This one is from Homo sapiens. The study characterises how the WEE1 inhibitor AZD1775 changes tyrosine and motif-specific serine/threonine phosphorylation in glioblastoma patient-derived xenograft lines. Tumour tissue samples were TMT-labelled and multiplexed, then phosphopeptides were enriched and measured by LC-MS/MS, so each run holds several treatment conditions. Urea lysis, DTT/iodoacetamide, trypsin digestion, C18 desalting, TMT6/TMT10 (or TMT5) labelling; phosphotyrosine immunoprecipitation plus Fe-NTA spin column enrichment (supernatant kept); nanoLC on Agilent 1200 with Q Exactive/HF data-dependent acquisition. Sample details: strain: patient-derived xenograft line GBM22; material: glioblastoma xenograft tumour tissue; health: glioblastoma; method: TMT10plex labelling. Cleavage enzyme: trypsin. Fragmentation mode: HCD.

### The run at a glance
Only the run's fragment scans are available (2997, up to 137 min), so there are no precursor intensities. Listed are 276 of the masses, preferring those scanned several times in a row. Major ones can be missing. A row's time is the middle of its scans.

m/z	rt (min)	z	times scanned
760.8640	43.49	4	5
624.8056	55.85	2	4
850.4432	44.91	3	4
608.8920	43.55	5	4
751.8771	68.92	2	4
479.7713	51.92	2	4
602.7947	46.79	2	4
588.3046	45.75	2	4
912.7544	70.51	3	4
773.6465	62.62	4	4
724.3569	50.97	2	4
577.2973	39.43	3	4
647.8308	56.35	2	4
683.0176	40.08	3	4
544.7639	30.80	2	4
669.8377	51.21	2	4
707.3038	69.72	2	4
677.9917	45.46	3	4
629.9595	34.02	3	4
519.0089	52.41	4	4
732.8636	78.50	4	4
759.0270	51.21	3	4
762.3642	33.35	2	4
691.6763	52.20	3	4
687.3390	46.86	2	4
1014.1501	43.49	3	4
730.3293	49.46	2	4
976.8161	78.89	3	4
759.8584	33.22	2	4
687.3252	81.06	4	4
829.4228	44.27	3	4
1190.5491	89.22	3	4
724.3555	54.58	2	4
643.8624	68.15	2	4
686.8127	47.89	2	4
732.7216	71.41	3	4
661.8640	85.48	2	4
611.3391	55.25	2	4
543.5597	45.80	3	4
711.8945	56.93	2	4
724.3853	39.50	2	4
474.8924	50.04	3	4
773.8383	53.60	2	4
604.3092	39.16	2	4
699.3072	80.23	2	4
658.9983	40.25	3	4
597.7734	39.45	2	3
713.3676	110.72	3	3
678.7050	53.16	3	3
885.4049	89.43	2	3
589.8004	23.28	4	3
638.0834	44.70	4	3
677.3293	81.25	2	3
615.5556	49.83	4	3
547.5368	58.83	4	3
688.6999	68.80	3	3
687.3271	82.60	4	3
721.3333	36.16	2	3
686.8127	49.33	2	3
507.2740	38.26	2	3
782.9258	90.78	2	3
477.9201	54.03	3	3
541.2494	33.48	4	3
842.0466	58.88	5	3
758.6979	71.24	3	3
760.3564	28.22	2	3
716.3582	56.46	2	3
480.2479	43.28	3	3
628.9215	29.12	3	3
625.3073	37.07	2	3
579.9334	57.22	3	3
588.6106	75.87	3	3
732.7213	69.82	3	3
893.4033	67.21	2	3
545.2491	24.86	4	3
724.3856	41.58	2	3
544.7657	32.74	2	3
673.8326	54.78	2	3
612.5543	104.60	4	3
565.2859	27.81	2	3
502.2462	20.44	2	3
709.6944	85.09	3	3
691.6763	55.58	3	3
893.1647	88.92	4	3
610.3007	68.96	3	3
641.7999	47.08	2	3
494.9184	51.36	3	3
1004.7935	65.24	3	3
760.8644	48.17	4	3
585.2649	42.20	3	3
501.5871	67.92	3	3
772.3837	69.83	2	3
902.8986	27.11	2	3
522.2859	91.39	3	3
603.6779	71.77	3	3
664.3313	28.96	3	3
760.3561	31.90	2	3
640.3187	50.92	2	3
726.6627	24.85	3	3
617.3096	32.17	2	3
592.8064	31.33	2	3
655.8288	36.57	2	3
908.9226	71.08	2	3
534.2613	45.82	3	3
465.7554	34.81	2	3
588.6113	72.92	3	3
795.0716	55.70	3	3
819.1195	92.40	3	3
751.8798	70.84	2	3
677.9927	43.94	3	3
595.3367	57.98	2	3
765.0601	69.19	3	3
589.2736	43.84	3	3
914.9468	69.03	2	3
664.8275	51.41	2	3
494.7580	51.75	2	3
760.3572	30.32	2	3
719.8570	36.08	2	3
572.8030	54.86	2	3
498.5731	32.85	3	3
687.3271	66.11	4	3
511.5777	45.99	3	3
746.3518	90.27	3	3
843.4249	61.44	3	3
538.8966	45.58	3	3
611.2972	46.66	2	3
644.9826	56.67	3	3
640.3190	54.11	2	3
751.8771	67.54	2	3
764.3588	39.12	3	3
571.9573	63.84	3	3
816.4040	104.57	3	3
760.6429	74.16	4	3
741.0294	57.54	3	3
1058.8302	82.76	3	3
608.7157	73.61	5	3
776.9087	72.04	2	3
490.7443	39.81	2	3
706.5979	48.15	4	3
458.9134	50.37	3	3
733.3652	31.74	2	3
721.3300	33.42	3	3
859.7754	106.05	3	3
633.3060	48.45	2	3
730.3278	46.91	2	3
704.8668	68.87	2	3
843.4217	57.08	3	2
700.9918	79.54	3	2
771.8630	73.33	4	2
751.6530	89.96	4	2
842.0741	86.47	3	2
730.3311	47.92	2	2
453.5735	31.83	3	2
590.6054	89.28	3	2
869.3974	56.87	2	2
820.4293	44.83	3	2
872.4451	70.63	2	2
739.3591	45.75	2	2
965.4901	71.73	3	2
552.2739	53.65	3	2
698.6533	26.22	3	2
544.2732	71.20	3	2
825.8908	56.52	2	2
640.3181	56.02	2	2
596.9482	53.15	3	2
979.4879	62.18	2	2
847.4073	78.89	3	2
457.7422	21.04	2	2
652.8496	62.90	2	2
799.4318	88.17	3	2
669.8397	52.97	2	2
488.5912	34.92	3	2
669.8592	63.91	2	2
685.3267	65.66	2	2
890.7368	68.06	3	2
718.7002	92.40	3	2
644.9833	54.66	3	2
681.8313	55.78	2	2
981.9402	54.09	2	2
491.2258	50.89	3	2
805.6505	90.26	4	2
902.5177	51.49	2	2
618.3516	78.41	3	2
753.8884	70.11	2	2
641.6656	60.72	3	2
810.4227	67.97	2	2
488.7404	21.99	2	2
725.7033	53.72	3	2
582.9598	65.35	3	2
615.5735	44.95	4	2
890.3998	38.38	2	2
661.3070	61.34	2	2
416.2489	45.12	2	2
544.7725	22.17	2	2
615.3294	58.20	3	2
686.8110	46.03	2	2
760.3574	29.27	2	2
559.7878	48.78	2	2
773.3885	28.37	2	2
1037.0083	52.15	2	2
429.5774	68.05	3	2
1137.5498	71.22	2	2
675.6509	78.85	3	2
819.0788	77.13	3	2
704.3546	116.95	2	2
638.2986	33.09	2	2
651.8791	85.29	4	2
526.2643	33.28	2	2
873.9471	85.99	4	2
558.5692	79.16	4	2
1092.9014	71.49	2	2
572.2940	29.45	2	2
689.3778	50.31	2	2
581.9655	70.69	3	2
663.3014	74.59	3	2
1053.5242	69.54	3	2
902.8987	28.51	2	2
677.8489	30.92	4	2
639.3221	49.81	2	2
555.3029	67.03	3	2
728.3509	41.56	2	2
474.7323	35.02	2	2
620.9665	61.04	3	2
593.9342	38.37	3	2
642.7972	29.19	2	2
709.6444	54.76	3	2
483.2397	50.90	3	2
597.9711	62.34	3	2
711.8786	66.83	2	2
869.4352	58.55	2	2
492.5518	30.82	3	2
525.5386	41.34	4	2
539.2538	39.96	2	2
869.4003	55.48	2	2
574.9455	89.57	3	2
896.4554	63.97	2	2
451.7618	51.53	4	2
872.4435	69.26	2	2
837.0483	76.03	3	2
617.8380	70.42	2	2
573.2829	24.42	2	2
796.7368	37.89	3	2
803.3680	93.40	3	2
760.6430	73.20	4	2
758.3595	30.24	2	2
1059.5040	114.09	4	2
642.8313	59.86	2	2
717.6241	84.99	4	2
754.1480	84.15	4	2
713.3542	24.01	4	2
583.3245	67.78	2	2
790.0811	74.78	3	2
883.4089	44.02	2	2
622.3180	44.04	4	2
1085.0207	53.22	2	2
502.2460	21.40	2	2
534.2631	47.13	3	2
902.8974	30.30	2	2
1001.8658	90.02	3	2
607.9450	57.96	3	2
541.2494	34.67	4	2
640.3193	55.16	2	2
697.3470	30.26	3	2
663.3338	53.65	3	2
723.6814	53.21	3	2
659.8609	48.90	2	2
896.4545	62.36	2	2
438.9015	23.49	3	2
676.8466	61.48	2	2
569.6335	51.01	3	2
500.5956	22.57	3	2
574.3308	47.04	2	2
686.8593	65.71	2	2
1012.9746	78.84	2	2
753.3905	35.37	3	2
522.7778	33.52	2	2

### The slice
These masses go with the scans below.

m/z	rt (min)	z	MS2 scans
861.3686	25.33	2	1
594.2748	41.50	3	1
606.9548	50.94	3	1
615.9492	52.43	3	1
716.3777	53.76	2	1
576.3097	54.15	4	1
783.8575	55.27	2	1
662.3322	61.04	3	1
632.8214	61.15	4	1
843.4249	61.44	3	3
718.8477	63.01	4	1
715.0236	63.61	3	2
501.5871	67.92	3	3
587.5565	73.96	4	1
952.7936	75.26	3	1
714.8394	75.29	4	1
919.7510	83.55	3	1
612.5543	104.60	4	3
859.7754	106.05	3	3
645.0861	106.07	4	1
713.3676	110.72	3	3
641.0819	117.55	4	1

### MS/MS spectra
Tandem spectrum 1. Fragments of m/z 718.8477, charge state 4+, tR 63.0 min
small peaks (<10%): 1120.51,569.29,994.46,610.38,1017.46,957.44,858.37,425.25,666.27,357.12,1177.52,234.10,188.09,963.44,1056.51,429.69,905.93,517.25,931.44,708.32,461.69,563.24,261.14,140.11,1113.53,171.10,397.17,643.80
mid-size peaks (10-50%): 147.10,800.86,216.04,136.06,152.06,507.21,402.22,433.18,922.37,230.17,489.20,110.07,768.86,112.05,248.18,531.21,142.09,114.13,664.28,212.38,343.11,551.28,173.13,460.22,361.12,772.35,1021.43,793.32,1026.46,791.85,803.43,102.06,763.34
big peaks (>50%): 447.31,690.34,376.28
Assignments: 447.31 is y2; 690.34 is y3; 376.28 is y1; 800.86 is b13 2+; 216.04 is imm. Y(ph); 402.22 is y4 2+; 922.37 is b6; 230.17 is cleaved tag; 110.07 is imm. H; 664.28 is b4; 460.22 is b2; 772.35 is b12 2+; 1021.43 is b7; 793.32 is b5; 1026.46 is b18-H2O 2+; 791.85 is b13-H2O 2+; 803.43 is y4; 102.06 is imm. E; 763.34 is b12-H2O 2+; 1120.51 is b8; 957.44 is b7-CH4SO; 858.37 is b6-CH4SO; 357.12 is internal-LY[Phospho]; 1177.52 is b9; 963.44 is b16 2+; 1056.51 is b8-CH4SO; 905.93 is b15 2+; 517.25 is b3; 708.32 is b11 2+; 1113.53 is b9-CH4SO
Likeliest peptide: [TMT6plex]-DDGM[Oxidation]EEVVGHTQGPLDGSLY[Phospho]AK[TMT6plex]
Certainty: near certain
Alternative assignments: -

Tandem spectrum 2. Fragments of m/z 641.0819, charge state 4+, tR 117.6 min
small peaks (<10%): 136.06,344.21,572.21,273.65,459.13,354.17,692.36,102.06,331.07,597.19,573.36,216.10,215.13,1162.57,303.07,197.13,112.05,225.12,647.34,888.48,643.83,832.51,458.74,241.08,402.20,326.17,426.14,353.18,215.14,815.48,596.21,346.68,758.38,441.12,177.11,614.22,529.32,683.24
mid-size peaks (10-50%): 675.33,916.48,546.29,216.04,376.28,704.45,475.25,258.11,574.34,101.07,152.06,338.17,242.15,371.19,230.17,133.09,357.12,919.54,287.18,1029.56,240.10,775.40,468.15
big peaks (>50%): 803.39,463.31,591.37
Assignments: 803.39 is b5; 463.31 is y2; 591.37 is y3; 675.33 is b4; 916.48 is b6; 546.29 is b3; 216.04 is imm. Y(ph); 376.28 is y1; 704.45 is y4; 475.25 is b2; 258.11 is internal-EQ; 574.34 is y3-NH3; 101.07 is imm. Q; 242.15 is internal-QI; 371.19 is internal-EQI; 230.17 is cleaved tag; 357.12 is internal-IY[Phospho]; 919.54 is y6; 287.18 is y3-H2O 2+; 1029.56 is b7; 240.10 is internal-EQ-H2O; 775.40 is a5; 344.21 is b1; 572.21 is internal-IY[Phospho]SQ; 459.13 is internal-Y[Phospho]SQ; 102.06 is imm. E; 331.07 is internal-Y[Phospho]S; 573.36 is y3-H2O; 216.10 is internal-SQ; 1162.57 is y7; 303.07 is internal-Y[Phospho]S-CO; 647.34 is a4; 888.48 is a6; 832.51 is y5; 353.18 is internal-EQI-H2O; 815.48 is y5-NH3; 441.12 is internal-Y[Phospho]SQ-H2O; 614.22 is internal-QEIY[Phospho]
Likeliest peptide: [TMT6plex]-NMAEQIIQEIY[Phospho]SQIQSK[TMT6plex]
Certainty: near certain
Alternative assignments: -

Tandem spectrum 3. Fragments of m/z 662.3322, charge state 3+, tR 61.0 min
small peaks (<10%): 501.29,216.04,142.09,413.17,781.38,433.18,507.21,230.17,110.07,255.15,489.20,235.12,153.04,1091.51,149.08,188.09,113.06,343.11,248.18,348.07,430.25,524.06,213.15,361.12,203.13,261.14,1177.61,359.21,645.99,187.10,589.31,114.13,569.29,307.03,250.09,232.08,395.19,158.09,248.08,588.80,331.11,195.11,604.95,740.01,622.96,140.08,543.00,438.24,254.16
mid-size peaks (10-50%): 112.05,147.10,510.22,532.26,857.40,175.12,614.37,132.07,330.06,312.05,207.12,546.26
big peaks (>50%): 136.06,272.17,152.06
Assignments: 272.17 is y2; 510.22 is internal-PPEAD; 857.40 is b5; 175.12 is y1; 614.37 is b4; 546.26 is b7 2+; 501.29 is b3; 216.04 is imm. Y(ph); 413.17 is internal-PEAD; 781.38 is y7; 230.17 is cleaved tag; 110.07 is imm. H; 255.15 is y2-NH3; 1091.51 is b7; 430.25 is b2; 359.21 is b1; 395.19 is internal-PPEA; 158.09 is y1-NH3; 254.16 is y2-H2O
Likeliest peptide: [TMT6plex]-EAALY[Phospho]PHLPPEADPR
Certainty: near certain
Alternative assignments: -

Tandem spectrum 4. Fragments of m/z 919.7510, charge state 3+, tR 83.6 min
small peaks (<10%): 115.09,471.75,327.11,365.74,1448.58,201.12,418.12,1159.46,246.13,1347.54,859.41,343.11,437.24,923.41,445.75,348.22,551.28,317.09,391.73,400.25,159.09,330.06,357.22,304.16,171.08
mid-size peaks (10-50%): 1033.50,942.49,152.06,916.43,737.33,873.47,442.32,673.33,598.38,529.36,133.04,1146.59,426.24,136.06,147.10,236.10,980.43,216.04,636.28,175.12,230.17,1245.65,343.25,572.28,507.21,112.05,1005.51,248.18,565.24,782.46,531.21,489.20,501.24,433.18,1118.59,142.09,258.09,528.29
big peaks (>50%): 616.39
Assignments: 616.39 is b4; 1033.50 is b7; 916.43 is y8-CH4SO; 737.33 is y6; 873.47 is b6; 442.32 is b2; 673.33 is y6-CH4SO; 598.38 is b4-H2O; 529.36 is b3; 133.04 is imm. C(cam); 1146.59 is b8; 980.43 is y8; 216.04 is imm. Y(ph); 636.28 is y5; 175.12 is y1; 230.17 is cleaved tag; 1245.65 is b9; 343.25 is b1; 572.28 is y5-CH4SO; 1005.51 is a7; 565.24 is y4; 501.24 is y4-CH4SO; 1118.59 is a8; 1448.58 is y12-CH4SO; 418.12 is internal-PC[Carbamidomethyl]C[Carbamidomethyl]; 1159.46 is y9-CH4SO; 1347.54 is y11-CH4SO; 859.41 is y7-CH4SO; 923.41 is y7; 159.09 is imm. W; 304.16 is y2
Likeliest peptide: [TMT6plex]-LVSSPC[Carbamidomethyl]C[Carbamidomethyl]IVTSTY[Phospho]GWTANM[Oxidation]ER
Certainty: toss-up
Alternative assignments: [TMT6plex]-LVSSPC[Carbamidomethyl]C[Carbamidomethyl]IVTS[Phospho]TYGWTANM[Oxidation]ER (long shot); [TMT6plex]-LVSSPC[Carbamidomethyl]C[Carbamidomethyl]IVTST[Phospho]YGWTANM[Oxidation]ER (long shot); [TMT6plex]-LVSSPC[Carbamidomethyl]C[Carbamidomethyl]IVT[Phospho]STYGWTANM[Oxidation]ER (long shot)

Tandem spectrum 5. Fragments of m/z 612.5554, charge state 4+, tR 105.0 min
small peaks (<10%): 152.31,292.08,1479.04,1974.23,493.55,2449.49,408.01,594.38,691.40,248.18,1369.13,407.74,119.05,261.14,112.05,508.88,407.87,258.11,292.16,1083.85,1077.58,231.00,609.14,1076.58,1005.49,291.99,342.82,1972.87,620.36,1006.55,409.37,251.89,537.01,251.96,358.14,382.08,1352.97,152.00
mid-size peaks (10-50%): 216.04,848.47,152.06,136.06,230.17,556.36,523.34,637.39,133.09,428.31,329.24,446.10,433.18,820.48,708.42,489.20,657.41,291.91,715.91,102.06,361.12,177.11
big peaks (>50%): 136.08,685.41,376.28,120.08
Assignments: 136.08 is imm. Y; 685.41 is b4; 376.28 is y1; 120.08 is imm. F; 216.04 is imm. Y(ph); 848.47 is b5; 230.17 is cleaved tag; 556.36 is b3; 523.34 is y2; 637.39 is y3; 428.31 is b2; 329.24 is b1; 446.10 is internal-SDY[Phospho]; 820.48 is a5; 708.42 is y4; 657.41 is a4; 102.06 is imm. E; 691.40 is y4-NH3; 258.11 is internal-QE; 1076.58 is b7; 620.36 is y3-NH3
Likeliest peptide: [TMT6plex]-VVQEYIDAFSDY[Phospho]ANFK[TMT6plex]
Certainty: likely
Alternative assignments: [TMT6plex]-VVQEYIDAFS[Phospho]DYANFK[TMT6plex] (long shot)

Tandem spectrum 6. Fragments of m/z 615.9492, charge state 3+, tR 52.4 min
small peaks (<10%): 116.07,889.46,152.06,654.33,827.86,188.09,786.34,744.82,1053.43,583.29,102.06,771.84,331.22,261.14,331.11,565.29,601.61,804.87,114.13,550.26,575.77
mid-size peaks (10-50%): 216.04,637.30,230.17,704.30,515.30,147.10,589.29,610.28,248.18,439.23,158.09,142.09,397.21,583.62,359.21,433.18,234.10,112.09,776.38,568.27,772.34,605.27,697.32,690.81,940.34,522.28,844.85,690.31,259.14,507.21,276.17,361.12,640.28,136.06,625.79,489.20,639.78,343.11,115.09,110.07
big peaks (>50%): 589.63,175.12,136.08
Assignments: 175.12 is y1; 136.08 is imm. Y; 216.04 is imm. Y(ph); 637.30 is b3; 230.17 is cleaved tag; 704.30 is b8 2+; 439.23 is y3; 158.09 is y1-NH3; 397.21 is b4 2+; 359.21 is b1; 112.09 is imm. R-NH3; 776.38 is b4-NH3; 568.27 is y4; 605.27 is y8 2+; 697.32 is y5; 940.34 is y6; 522.28 is b2; 259.14 is y2-NH3; 276.17 is y2; 640.28 is b7 2+ iso1; 639.78 is b7 2+; 889.46 is b5-NH3; 1053.43 is y7; 583.29 is parent-H3PO4 3+; 102.06 is imm. E; 331.22 is a1; 550.26 is y4-H2O
Likeliest peptide: [TMT6plex]-EYDRLY[Phospho]EEYTR
Certainty: near certain
Alternative assignments: -

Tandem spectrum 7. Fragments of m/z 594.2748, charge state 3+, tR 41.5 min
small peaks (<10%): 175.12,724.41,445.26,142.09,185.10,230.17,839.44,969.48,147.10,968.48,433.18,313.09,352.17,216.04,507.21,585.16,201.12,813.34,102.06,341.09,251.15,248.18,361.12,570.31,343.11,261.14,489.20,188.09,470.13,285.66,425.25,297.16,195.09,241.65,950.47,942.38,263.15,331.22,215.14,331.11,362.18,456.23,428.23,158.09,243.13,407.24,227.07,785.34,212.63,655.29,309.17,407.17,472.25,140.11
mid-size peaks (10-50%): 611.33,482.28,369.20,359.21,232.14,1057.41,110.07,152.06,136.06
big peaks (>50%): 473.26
Assignments: 473.26 is b2; 611.33 is y5; 482.28 is y4; 369.20 is y3; 359.21 is b1; 232.14 is y2; 1057.41 is b6; 110.07 is imm. H; 175.12 is y1; 724.41 is y6; 445.26 is a2; 185.10 is y3 2+; 230.17 is cleaved tag; 839.44 is y7; 969.48 is y8 iso1; 968.48 is y8; 313.09 is internal-PY[Phospho]-CO; 352.17 is y3-NH3; 216.04 is imm. Y(ph); 585.16 is internal-PY[Phospho]ED; 813.34 is b4; 102.06 is imm. E; 341.09 is internal-PY[Phospho]; 251.15 is internal-LH; 570.31 is b3; 470.13 is internal-PY[Phospho]E; 297.16 is y5-H2O 2+; 195.09 is internal-HG; 241.65 is y4 2+; 950.47 is y8-H2O; 942.38 is b5; 331.22 is a1; 215.14 is internal-IE-CO; 456.23 is b2-NH3; 158.09 is y1-NH3; 243.13 is internal-IE; 785.34 is a4
Likeliest peptide: [TMT6plex]-ENPY[Phospho]EDIELHGR
Certainty: near certain
Alternative assignments: -

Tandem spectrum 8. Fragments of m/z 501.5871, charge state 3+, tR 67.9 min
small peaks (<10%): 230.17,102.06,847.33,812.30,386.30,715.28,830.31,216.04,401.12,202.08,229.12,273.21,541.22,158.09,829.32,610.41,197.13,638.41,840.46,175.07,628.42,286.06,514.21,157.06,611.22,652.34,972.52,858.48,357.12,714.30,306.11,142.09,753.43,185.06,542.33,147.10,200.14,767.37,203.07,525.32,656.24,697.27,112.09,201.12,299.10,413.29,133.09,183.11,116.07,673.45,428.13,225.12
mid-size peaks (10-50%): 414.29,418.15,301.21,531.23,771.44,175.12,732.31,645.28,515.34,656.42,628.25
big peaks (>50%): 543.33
Assignments: 543.33 is b3; 414.29 is b2; 418.15 is y2; 301.21 is b1; 531.23 is y3; 771.44 is b5; 175.12 is y1; 732.31 is y5; 645.28 is y4; 515.34 is a3; 656.42 is b4; 628.25 is y4-NH3; 230.17 is cleaved tag; 102.06 is imm. E; 847.33 is y6; 386.30 is a2; 715.28 is y5-NH3; 830.31 is y6-NH3; 216.04 is imm. Y(ph); 401.12 is y2-NH3; 202.08 is internal-SN; 229.12 is internal-LD; 273.21 is a1; 158.09 is y1-NH3; 829.32 is y6-H2O; 638.41 is b4-H2O; 840.46 is b6-H2O; 175.07 is internal-DS-CO; 628.42 is a4; 514.21 is y3-NH3; 972.52 is b7; 858.48 is b6; 357.12 is internal-LY[Phospho]; 714.30 is y5-H2O; 753.43 is b5-H2O; 185.06 is internal-DS-H2O; 203.07 is internal-DS; 525.32 is b3-H2O; 112.09 is imm. R-NH3; 201.12 is internal-LD-CO
Likeliest peptide: [TMT6plex]-ALELDSNLY[Phospho]R
Certainty: near certain
Alternative assignments: -

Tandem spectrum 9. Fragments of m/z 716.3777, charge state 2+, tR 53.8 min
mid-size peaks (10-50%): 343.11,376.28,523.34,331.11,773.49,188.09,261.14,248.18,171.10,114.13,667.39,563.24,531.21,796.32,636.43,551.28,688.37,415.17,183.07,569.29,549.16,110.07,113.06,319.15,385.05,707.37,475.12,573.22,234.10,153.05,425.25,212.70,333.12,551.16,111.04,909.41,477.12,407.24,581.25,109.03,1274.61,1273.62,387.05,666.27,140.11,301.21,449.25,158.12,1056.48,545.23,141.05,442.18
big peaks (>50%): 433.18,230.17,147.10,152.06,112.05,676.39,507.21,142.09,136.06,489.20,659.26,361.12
Assignments: 230.17 is cleaved tag; 659.26 is b3; 376.28 is y1; 523.34 is y2; 773.49 is y4; 667.39 is parent-H3PO4 2+; 796.32 is b4; 636.43 is y3; 110.07 is imm. H; 707.37 is parent-H2O 2+; 909.41 is b5; 301.21 is b1; 1056.48 is b6
Likeliest peptide: [TMT6plex]-AY[Phospho]DHLFK[TMT6plex]
Certainty: near certain
Alternative assignments: -

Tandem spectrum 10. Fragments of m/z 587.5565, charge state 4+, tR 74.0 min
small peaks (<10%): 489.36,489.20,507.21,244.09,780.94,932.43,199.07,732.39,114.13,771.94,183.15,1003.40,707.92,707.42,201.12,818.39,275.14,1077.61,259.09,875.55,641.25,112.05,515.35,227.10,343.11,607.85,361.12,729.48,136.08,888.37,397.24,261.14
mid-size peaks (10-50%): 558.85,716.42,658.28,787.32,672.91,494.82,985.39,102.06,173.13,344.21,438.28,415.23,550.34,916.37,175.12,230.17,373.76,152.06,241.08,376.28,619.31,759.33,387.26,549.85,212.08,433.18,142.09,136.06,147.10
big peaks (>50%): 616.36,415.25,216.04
Assignments: 616.36 is y8 2+; 415.25 is b2; 216.04 is imm. Y(ph); 558.85 is y7 2+; 716.42 is y10 2+; 658.28 is b3; 787.32 is b4; 672.91 is y9 2+; 494.82 is y6 2+; 985.39 is b6-H2O; 102.06 is imm. E; 173.13 is internal-SL-CO; 344.21 is b1; 438.28 is y5 2+; 550.34 is y7-NH3 2+; 916.37 is b5; 175.12 is y1; 230.17 is cleaved tag; 373.76 is y4 2+; 241.08 is internal-EE-H2O; 759.33 is a4; 387.26 is a2; 549.85 is y7-H2O 2+; 244.09 is internal-DQ; 780.94 is y11 2+; 771.94 is y11-H2O 2+; 1003.40 is b6; 707.92 is y10-H2O 2+ iso1; 707.42 is y10-H2O 2+; 201.12 is internal-SL; 259.09 is internal-EE; 875.55 is y5; 641.25 is b3-NH3; 515.35 is y2-NH3; 607.85 is y8-NH3 2+; 729.48 is y4-NH3; 136.08 is imm. Y; 888.37 is a5; 397.24 is b2-H2O
Likeliest peptide: [TMT6plex]-NAY[Phospho]EESLDQLETLK[TMT6plex]R
Certainty: near certain
Alternative assignments: -

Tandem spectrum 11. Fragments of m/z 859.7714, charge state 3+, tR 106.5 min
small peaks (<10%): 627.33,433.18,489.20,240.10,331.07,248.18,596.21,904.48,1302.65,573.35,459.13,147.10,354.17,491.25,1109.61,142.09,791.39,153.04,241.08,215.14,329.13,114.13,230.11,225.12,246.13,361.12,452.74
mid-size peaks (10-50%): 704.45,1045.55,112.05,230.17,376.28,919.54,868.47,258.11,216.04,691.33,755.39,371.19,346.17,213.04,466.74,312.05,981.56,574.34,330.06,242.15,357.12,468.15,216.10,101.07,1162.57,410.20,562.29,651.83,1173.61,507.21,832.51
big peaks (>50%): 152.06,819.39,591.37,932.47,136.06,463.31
Against scan 2, the neutral mass is about 15.99 Da heavier. The peaks in common include that scan's y1, y2, y3, y4, y5, y6 and y7. Shifted by that mass: that scan's b2 to 491.25, b3 to 562.29, b4 to 691.33, b5 to 819.39, b6 to 932.47.
Assignments: 819.39 is b5; 591.37 is y3; 932.47 is b6; 463.31 is y2; 704.45 is y4; 1045.55 is b7; 230.17 is cleaved tag; 376.28 is y1; 919.54 is y6; 868.47 is b6-CH4SO; 258.11 is internal-EQ; 216.04 is imm. Y(ph); 691.33 is b4; 755.39 is b5-CH4SO; 371.19 is internal-EQI; 981.56 is b7-CH4SO; 574.34 is y3-NH3; 242.15 is internal-QI; 357.12 is internal-IY[Phospho]; 216.10 is internal-SQ; 101.07 is imm. Q; 1162.57 is y7; 562.29 is b3; 1173.61 is b8; 832.51 is y5; 627.33 is b4-CH4SO; 240.10 is internal-EQ-H2O; 331.07 is internal-Y[Phospho]S; 904.48 is a6; 1302.65 is b9; 573.35 is y3-H2O; 459.13 is internal-Y[Phospho]SQ; 491.25 is b2; 1109.61 is b8-CH4SO; 791.39 is a5; 329.13 is internal-IY[Phospho]-CO; 230.11 is internal-EQ-CO
Likeliest peptide: [TMT6plex]-NM[Oxidation]AEQIIQEIY[Phospho]SQIQSK[TMT6plex]
Certainty: near certain
Alternative assignments: -

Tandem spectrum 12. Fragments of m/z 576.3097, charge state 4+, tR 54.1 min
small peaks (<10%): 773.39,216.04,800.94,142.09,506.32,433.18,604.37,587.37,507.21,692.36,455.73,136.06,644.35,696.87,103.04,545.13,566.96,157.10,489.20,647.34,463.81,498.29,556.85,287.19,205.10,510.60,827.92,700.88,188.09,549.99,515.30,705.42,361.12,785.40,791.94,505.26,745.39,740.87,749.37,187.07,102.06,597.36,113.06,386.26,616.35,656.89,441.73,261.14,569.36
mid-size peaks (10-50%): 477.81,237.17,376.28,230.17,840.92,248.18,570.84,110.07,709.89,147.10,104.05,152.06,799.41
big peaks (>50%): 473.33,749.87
Assignments: 473.33 is y2; 749.87 is b9 2+; 477.81 is b5 2+; 237.17 is y2 2+; 376.28 is y1; 230.17 is cleaved tag; 840.92 is b11-H2O 2+; 570.84 is b7 2+; 104.05 is imm. M; 799.41 is b10 2+; 216.04 is imm. Y(ph); 506.32 is b6 2+; 604.37 is y3; 692.36 is b8 2+; 545.13 is internal-GEY[Phospho]D; 498.29 is b3; 287.19 is b1; 705.42 is y4; 740.87 is b9-H2O 2+; 187.07 is internal-GE; 102.06 is imm. E; 597.36 is b4; 569.36 is a4
Likeliest peptide: [TMT6plex]-GPNVK[TMT6plex]GEY[Phospho]DVTMPK[TMT6plex]
Certainty: near certain
Alternative assignments: -

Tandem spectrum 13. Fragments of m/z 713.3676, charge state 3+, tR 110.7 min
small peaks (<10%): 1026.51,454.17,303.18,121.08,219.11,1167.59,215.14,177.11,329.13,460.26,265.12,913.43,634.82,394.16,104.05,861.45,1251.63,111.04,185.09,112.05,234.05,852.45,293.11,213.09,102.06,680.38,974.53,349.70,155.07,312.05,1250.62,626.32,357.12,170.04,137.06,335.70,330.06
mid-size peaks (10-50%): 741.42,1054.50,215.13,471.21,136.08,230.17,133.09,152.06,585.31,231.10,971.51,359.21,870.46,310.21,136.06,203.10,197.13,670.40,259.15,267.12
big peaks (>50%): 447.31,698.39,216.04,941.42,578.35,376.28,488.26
Assignments: 447.31 is y2; 698.39 is b4; 216.04 is imm. Y(ph); 941.42 is b5; 578.35 is y3; 376.28 is y1; 488.26 is b2; 741.42 is y4; 1054.50 is b6; 136.08 is imm. Y; 230.17 is cleaved tag; 585.31 is b3; 231.10 is internal-TE; 971.51 is y6; 359.21 is b1; 870.46 is y5; 203.10 is internal-TE-CO; 197.13 is internal-IT-H2O; 670.40 is a4; 1026.51 is a6; 454.17 is internal-PIY[Phospho]; 1167.59 is b7; 215.14 is internal-IT; 329.13 is internal-IY[Phospho]-CO; 460.26 is a2; 265.12 is internal-EY-CO; 913.43 is a5; 394.16 is internal-TEY; 104.05 is imm. M; 1251.63 is b8-H2O iso1; 852.45 is y5-H2O; 293.11 is internal-EY; 213.09 is internal-TE-H2O; 102.06 is imm. E; 680.38 is b4-H2O; 1250.62 is b8-H2O; 357.12 is internal-IY[Phospho]
Likeliest peptide: [TMT6plex]-EEPIY[Phospho]IITEYMAK[TMT6plex]
Certainty: near certain
Alternative assignments: -

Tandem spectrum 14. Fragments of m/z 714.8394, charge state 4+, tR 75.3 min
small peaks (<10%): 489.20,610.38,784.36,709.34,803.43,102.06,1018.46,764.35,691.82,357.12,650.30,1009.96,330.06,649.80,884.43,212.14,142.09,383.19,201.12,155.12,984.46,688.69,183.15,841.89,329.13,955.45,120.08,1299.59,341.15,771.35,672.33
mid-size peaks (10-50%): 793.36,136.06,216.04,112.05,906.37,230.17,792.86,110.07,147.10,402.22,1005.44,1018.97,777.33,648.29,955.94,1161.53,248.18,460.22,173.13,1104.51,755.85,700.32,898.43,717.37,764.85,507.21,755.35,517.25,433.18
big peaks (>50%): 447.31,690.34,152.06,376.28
Relative to scan 1, the neutral mass is about 16.03 Da lighter. Recurring here: that scan's b2, b3, y1, y2, y3, y4 and y4 2+. Shifted by that mass, divided by the ion's charge: that scan's b16 2+ to 955.45.
Assignments: 447.31 is y2; 690.34 is y3; 376.28 is y1; 793.36 is b13 2+ iso1; 216.04 is imm. Y(ph); 906.37 is b6; 230.17 is cleaved tag; 792.86 is b13 2+; 110.07 is imm. H; 402.22 is y4 2+; 1005.44 is b7; 1018.97 is b18-NH3 2+; 777.33 is b5; 648.29 is b4; 1161.53 is b9; 460.22 is b2; 173.13 is internal-SL-CO; 1104.51 is b8; 755.85 is b12-H2O 2+ iso1; 700.32 is b11 2+; 764.85 is b12 2+ iso1; 755.35 is b12-H2O 2+; 517.25 is b3; 489.20 is internal-MEEV; 803.43 is y4; 102.06 is imm. E; 1018.46 is b18-H2O 2+; 764.35 is b12 2+; 357.12 is internal-LY[Phospho]; 650.30 is b10 2+ iso1; 649.80 is b10 2+; 383.19 is internal-GPLD; 201.12 is internal-SL; 329.13 is internal-LY[Phospho]-CO; 955.45 is b16 2+; 672.33 is y3-H2O
Likeliest peptide: [TMT6plex]-DDGMEEVVGHTQGPLDGSLY[Phospho]AK[TMT6plex]
Certainty: very likely
Alternative assignments: -

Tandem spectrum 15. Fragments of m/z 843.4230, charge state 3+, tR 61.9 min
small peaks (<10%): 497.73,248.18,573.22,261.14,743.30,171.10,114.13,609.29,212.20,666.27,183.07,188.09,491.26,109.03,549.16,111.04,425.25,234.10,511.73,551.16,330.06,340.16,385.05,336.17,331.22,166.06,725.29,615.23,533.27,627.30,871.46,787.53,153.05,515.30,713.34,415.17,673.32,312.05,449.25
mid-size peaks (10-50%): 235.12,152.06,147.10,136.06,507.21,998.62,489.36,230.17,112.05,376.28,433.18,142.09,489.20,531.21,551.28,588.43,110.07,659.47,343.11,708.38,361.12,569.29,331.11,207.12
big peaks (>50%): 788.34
Assignments: 788.34 is b4; 998.62 is y7; 489.36 is y2; 230.17 is cleaved tag; 376.28 is y1; 588.43 is y3; 110.07 is imm. H; 659.47 is y4; 743.30 is internal-PHTYED; 511.73 is b6 2+; 340.16 is internal-PNQ; 336.17 is internal-PHT; 331.22 is b1; 787.53 is y5; 673.32 is b3
Likeliest peptide: [TMT6plex]-TY[Phospho]VDPHTYEDPNQAVLK[TMT6plex]
Certainty: near certain
Alternative assignments: -

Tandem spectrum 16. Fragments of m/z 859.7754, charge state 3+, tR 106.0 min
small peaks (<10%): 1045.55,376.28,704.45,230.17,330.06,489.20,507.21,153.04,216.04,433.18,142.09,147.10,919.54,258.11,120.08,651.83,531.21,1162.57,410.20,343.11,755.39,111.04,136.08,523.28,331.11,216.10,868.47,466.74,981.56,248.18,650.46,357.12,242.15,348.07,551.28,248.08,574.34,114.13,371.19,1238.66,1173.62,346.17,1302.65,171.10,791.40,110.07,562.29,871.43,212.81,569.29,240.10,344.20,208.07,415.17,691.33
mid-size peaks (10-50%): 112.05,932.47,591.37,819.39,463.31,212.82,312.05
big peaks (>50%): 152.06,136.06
Same precursor as scan 11 and at about the same time. Recurring here: that scan's b8, b9, y1, y2, y3, y4, y6 and y7.
Assignments: 932.47 is b6; 591.37 is y3; 819.39 is b5; 463.31 is y2; 1045.55 is b7; 376.28 is y1; 704.45 is y4; 230.17 is cleaved tag; 216.04 is imm. Y(ph); 919.54 is y6; 1162.57 is y7; 755.39 is b5-CH4SO; 136.08 is imm. Y; 868.47 is b6-CH4SO; 981.56 is b7-CH4SO; 574.34 is y3-NH3; 371.19 is internal-EQI; 1238.66 is b9-CH4SO; 1173.62 is b8; 1302.65 is b9; 791.40 is a5; 562.29 is b3; 691.33 is b4
Likeliest peptide: [TMT6plex]-NM[Oxidation]AEQIIQEIY[Phospho]SQIQSK[TMT6plex]
Certainty: near certain
Alternative assignments: -

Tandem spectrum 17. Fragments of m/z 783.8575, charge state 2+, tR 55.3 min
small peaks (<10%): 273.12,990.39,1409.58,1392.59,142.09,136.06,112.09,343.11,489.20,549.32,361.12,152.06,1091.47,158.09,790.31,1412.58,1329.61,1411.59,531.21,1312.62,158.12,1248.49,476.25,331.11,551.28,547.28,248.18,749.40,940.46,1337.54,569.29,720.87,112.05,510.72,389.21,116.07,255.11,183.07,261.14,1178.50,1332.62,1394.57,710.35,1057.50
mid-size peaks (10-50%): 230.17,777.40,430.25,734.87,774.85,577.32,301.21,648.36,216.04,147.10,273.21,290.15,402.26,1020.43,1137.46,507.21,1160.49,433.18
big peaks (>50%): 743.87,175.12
Assignments: 175.12 is y1; 230.17 is cleaved tag; 777.40 is b5; 430.25 is b2; 734.87 is parent-H3PO4 2+; 774.85 is parent-H2O 2+; 577.32 is b3; 301.21 is b1; 648.36 is b4; 216.04 is imm. Y(ph); 273.21 is a1; 290.15 is y2; 402.26 is a2; 1020.43 is b6; 1137.46 is y9; 1160.49 is b8-H2O; 273.12 is y2-NH3; 990.39 is y8; 1392.59 is b10; 112.09 is imm. R-NH3; 549.32 is a3; 1091.47 is b7; 158.09 is y1-NH3; 790.31 is y6; 1248.49 is y10-H2O; 476.25 is y4; 547.28 is y5; 749.40 is a5; 389.21 is y3; 1178.50 is b8
Likeliest peptide: [TMT6plex]-AEFAEY[Phospho]ASVDR
Certainty: near certain
Alternative assignments: -

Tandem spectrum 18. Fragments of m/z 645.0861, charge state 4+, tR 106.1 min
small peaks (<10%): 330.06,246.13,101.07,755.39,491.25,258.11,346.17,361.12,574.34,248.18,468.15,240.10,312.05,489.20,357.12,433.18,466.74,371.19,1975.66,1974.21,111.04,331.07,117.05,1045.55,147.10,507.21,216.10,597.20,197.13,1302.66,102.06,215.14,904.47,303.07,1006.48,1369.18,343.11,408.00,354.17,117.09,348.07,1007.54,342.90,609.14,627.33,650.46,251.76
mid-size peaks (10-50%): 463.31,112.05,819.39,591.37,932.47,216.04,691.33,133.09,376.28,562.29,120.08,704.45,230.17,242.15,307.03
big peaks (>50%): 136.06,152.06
The same neutral mass as scan 16, at another charge and at about the same time. Shared peaks include that scan's b5, b6, b7, b9, y1, y2, y3 and y4.
Assignments: 463.31 is y2; 819.39 is b5; 591.37 is y3; 932.47 is b6; 216.04 is imm. Y(ph); 691.33 is b4; 376.28 is y1; 562.29 is b3; 704.45 is y4; 230.17 is cleaved tag; 101.07 is imm. Q; 755.39 is b5-CH4SO; 491.25 is b2; 574.34 is y3-NH3; 371.19 is internal-EQI; 1045.55 is b7; 1302.66 is b9; 102.06 is imm. E; 904.47 is a6; 627.33 is b4-CH4SO
Likeliest peptide: [TMT6plex]-NM[Oxidation]AEQIIQEIY[Phospho]SQIQSK[TMT6plex]
Certainty: very likely
Alternative assignments: [TMT6plex]-NM[Oxidation]AEQIIQEIYS[Phospho]QIQSK[TMT6plex] (long shot)

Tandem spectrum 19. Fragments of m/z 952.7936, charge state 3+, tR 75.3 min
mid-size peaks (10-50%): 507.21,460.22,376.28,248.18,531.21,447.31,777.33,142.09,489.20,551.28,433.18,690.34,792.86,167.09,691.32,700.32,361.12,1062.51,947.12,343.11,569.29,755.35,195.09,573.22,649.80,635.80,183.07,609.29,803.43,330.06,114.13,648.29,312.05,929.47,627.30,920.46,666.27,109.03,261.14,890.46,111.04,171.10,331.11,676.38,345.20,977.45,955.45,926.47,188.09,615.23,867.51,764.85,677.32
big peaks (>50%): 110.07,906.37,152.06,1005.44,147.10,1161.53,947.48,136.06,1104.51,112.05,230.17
The same neutral mass as scan 14, in a different charge state and at about the same time. Recurring here: that scan's b10 2+, b11 2+, b13 2+, b16 2+, y1, y2, y3 and y4.
Assignments: 110.07 is imm. H; 906.37 is b6; 1005.44 is b7; 1161.53 is b9; 947.48 is y6; 1104.51 is b8; 230.17 is cleaved tag; 460.22 is b2; 376.28 is y1; 447.31 is y2; 777.33 is b5; 489.20 is internal-MEEV; 690.34 is y3; 792.86 is b13 2+; 167.09 is internal-GH-CO; 691.32 is b11-H2O 2+; 700.32 is b11 2+; 1062.51 is y7; 947.12 is parent-NH3 3+; 755.35 is b12-H2O 2+; 195.09 is internal-GH; 649.80 is b10 2+; 803.43 is y4; 648.29 is b4; 929.47 is y6-H2O; 890.46 is y5; 345.20 is b1; 977.45 is a7; 955.45 is b16 2+; 926.47 is y15 2+
Likeliest peptide: [TMT6plex]-DDGMEEVVGHTQGPLDGSLY[Phospho]AK[TMT6plex]
Certainty: near certain
Alternative assignments: -

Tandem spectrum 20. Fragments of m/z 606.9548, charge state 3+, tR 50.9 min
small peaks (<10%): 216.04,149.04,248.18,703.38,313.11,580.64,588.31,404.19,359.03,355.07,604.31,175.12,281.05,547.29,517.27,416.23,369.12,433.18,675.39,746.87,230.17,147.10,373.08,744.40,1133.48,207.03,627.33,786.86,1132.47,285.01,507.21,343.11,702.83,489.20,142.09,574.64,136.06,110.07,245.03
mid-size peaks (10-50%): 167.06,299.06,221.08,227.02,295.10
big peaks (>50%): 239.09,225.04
Assignments: 216.04 is imm. Y(ph); 703.38 is b5; 588.31 is y6; 404.19 is y4; 604.31 is b4; 175.12 is y1; 547.29 is b3; 517.27 is y5; 675.39 is a5; 230.17 is cleaved tag; 744.40 is y8; 1133.48 is b8 iso1; 1132.47 is b8
Likeliest peptide: [TMT6plex]-TTDGVY[Phospho]EGVAIGGDR
Certainty: very likely
Alternative assignments: -

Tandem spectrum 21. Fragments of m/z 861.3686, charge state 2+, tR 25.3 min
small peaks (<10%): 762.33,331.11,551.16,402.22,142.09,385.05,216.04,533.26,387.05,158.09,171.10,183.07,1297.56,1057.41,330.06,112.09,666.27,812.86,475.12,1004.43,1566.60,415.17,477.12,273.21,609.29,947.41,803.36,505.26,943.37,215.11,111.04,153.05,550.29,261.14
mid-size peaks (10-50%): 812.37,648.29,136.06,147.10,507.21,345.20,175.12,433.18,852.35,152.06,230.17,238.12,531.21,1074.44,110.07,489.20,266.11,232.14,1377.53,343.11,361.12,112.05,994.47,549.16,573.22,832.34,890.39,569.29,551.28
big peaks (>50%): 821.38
Assignments: 812.37 is parent-H3PO4 2+; 648.29 is b4; 345.20 is b1; 175.12 is y1; 852.35 is parent-H2O 2+; 230.17 is cleaved tag; 1074.44 is y10; 232.14 is y2; 1377.53 is y13; 361.12 is internal-MDN; 832.34 is y8; 890.39 is b6; 762.33 is b5; 402.22 is b2; 216.04 is imm. Y(ph); 533.26 is b3; 158.09 is y1-NH3; 1057.41 is y10-NH3; 112.09 is imm. R-NH3; 1004.43 is b8; 947.41 is b7; 505.26 is a3; 943.37 is y9-NH3; 215.11 is y2-NH3
Likeliest peptide: [TMT6plex]-DGMDNQGGY[Phospho]GSVGR
Certainty: near certain
Alternative assignments: -

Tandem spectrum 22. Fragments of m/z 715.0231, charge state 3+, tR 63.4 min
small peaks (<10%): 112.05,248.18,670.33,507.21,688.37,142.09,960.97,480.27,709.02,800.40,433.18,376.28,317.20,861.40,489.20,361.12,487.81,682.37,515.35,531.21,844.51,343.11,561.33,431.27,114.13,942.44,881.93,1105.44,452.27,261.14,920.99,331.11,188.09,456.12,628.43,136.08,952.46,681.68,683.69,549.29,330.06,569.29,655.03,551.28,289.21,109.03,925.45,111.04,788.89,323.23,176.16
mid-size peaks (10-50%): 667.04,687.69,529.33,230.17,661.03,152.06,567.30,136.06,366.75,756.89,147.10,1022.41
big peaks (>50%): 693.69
Assignments: 693.69 is parent-CH4SO 3+; 529.33 is y7-CH4SO 2+; 230.17 is cleaved tag; 567.30 is b3; 366.75 is y4 2+; 756.89 is y10-CH4SO 2+; 1022.41 is b6; 480.27 is b2; 709.02 is parent-H2O 3+; 376.28 is y1; 317.20 is b1; 487.81 is y6 2+; 682.37 is parent-H3PO4 3+; 515.35 is y2-NH3; 844.51 is y5-NH3; 561.33 is y7 2+; 431.27 is y5 2+; 1105.44 is b7-CH4SO; 452.27 is a2; 628.43 is y3-NH3; 136.08 is imm. Y; 549.29 is b3-H2O; 289.21 is a1; 788.89 is y10 2+; 323.23 is y3 2+
Likeliest peptide: [TMT6plex]-SYSPY[Phospho]DM[Oxidation]LESIRK[TMT6plex]
Certainty: near certain
Alternative assignments: -

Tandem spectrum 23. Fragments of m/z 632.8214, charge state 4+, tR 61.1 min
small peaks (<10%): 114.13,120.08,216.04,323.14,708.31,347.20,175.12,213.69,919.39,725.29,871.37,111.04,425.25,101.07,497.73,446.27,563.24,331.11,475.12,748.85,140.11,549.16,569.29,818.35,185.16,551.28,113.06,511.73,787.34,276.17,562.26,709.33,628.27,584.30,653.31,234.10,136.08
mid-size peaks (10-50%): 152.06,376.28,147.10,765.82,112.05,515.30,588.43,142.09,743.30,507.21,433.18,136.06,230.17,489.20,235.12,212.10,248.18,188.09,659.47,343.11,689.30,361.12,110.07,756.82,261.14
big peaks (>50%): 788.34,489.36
Same neutral mass as scan 15, at another charge. The peaks in common include that scan's b4, b6 2+, y1, y2, y3 and y4.
Assignments: 788.34 is b4; 489.36 is y2; 376.28 is y1; 765.82 is b10 2+; 588.43 is y3; 743.30 is internal-PHTYED; 230.17 is cleaved tag; 659.47 is y4; 110.07 is imm. H; 756.82 is b10-H2O 2+; 216.04 is imm. Y(ph); 708.31 is b9 2+; 871.37 is b12 2+; 101.07 is imm. Q; 511.73 is b6 2+; 562.26 is b7 2+; 628.27 is internal-PHTYE; 136.08 is imm. Y
Likeliest peptide: [TMT6plex]-TY[Phospho]VDPHTYEDPNQAVLK[TMT6plex]
Certainty: near certain
Alternative assignments: -

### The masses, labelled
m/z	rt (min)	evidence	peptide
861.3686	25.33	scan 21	[TMT6plex]-DGMDNQGGY[Phospho]GSVGR
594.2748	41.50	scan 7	[TMT6plex]-ENPY[Phospho]EDIELHGR
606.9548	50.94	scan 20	[TMT6plex]-TTDGVY[Phospho]EGVAIGGDR
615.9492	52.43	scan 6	[TMT6plex]-EYDRLY[Phospho]EEYTR
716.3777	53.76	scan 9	[TMT6plex]-AY[Phospho]DHLFK[TMT6plex]
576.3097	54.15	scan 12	[TMT6plex]-GPNVK[TMT6plex]GEY[Phospho]DVTMPK[TMT6plex]
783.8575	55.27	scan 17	[TMT6plex]-AEFAEY[Phospho]ASVDR
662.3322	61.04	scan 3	[TMT6plex]-EAALY[Phospho]PHLPPEADPR
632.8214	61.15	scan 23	[TMT6plex]-TY[Phospho]VDPHTYEDPNQAVLK[TMT6plex]
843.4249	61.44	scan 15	[TMT6plex]-TY[Phospho]VDPHTYEDPNQAVLK[TMT6plex]
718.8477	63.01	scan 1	[TMT6plex]-DDGM[Oxidation]EEVVGHTQGPLDGSLY[Phospho]AK[TMT6plex]
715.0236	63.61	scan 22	[TMT6plex]-SYSPY[Phospho]DM[Oxidation]LESIRK[TMT6plex]
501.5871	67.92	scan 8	[TMT6plex]-ALELDSNLY[Phospho]R
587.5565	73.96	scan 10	[TMT6plex]-NAY[Phospho]EESLDQLETLK[TMT6plex]R
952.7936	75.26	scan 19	[TMT6plex]-DDGMEEVVGHTQGPLDGSLY[Phospho]AK[TMT6plex]
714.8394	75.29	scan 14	[TMT6plex]-DDGMEEVVGHTQGPLDGSLY[Phospho]AK[TMT6plex]
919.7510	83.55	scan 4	[TMT6plex]-LVSSPC[Carbamidomethyl]C[Carbamidomethyl]IVTSTY[Phospho]GWTANM[Oxidation]ER (site uncertain)
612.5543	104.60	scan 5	[TMT6plex]-VVQEYIDAFSDY[Phospho]ANFK[TMT6plex] (site uncertain)
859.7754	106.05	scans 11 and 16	[TMT6plex]-NM[Oxidation]AEQIIQEIY[Phospho]SQIQSK[TMT6plex]
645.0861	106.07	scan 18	[TMT6plex]-NM[Oxidation]AEQIIQEIY[Phospho]SQIQSK[TMT6plex] (site uncertain)
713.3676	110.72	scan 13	[TMT6plex]-EEPIY[Phospho]IITEYMAK[TMT6plex]
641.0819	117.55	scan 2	[TMT6plex]-NMAEQIIQEIY[Phospho]SQIQSK[TMT6plex]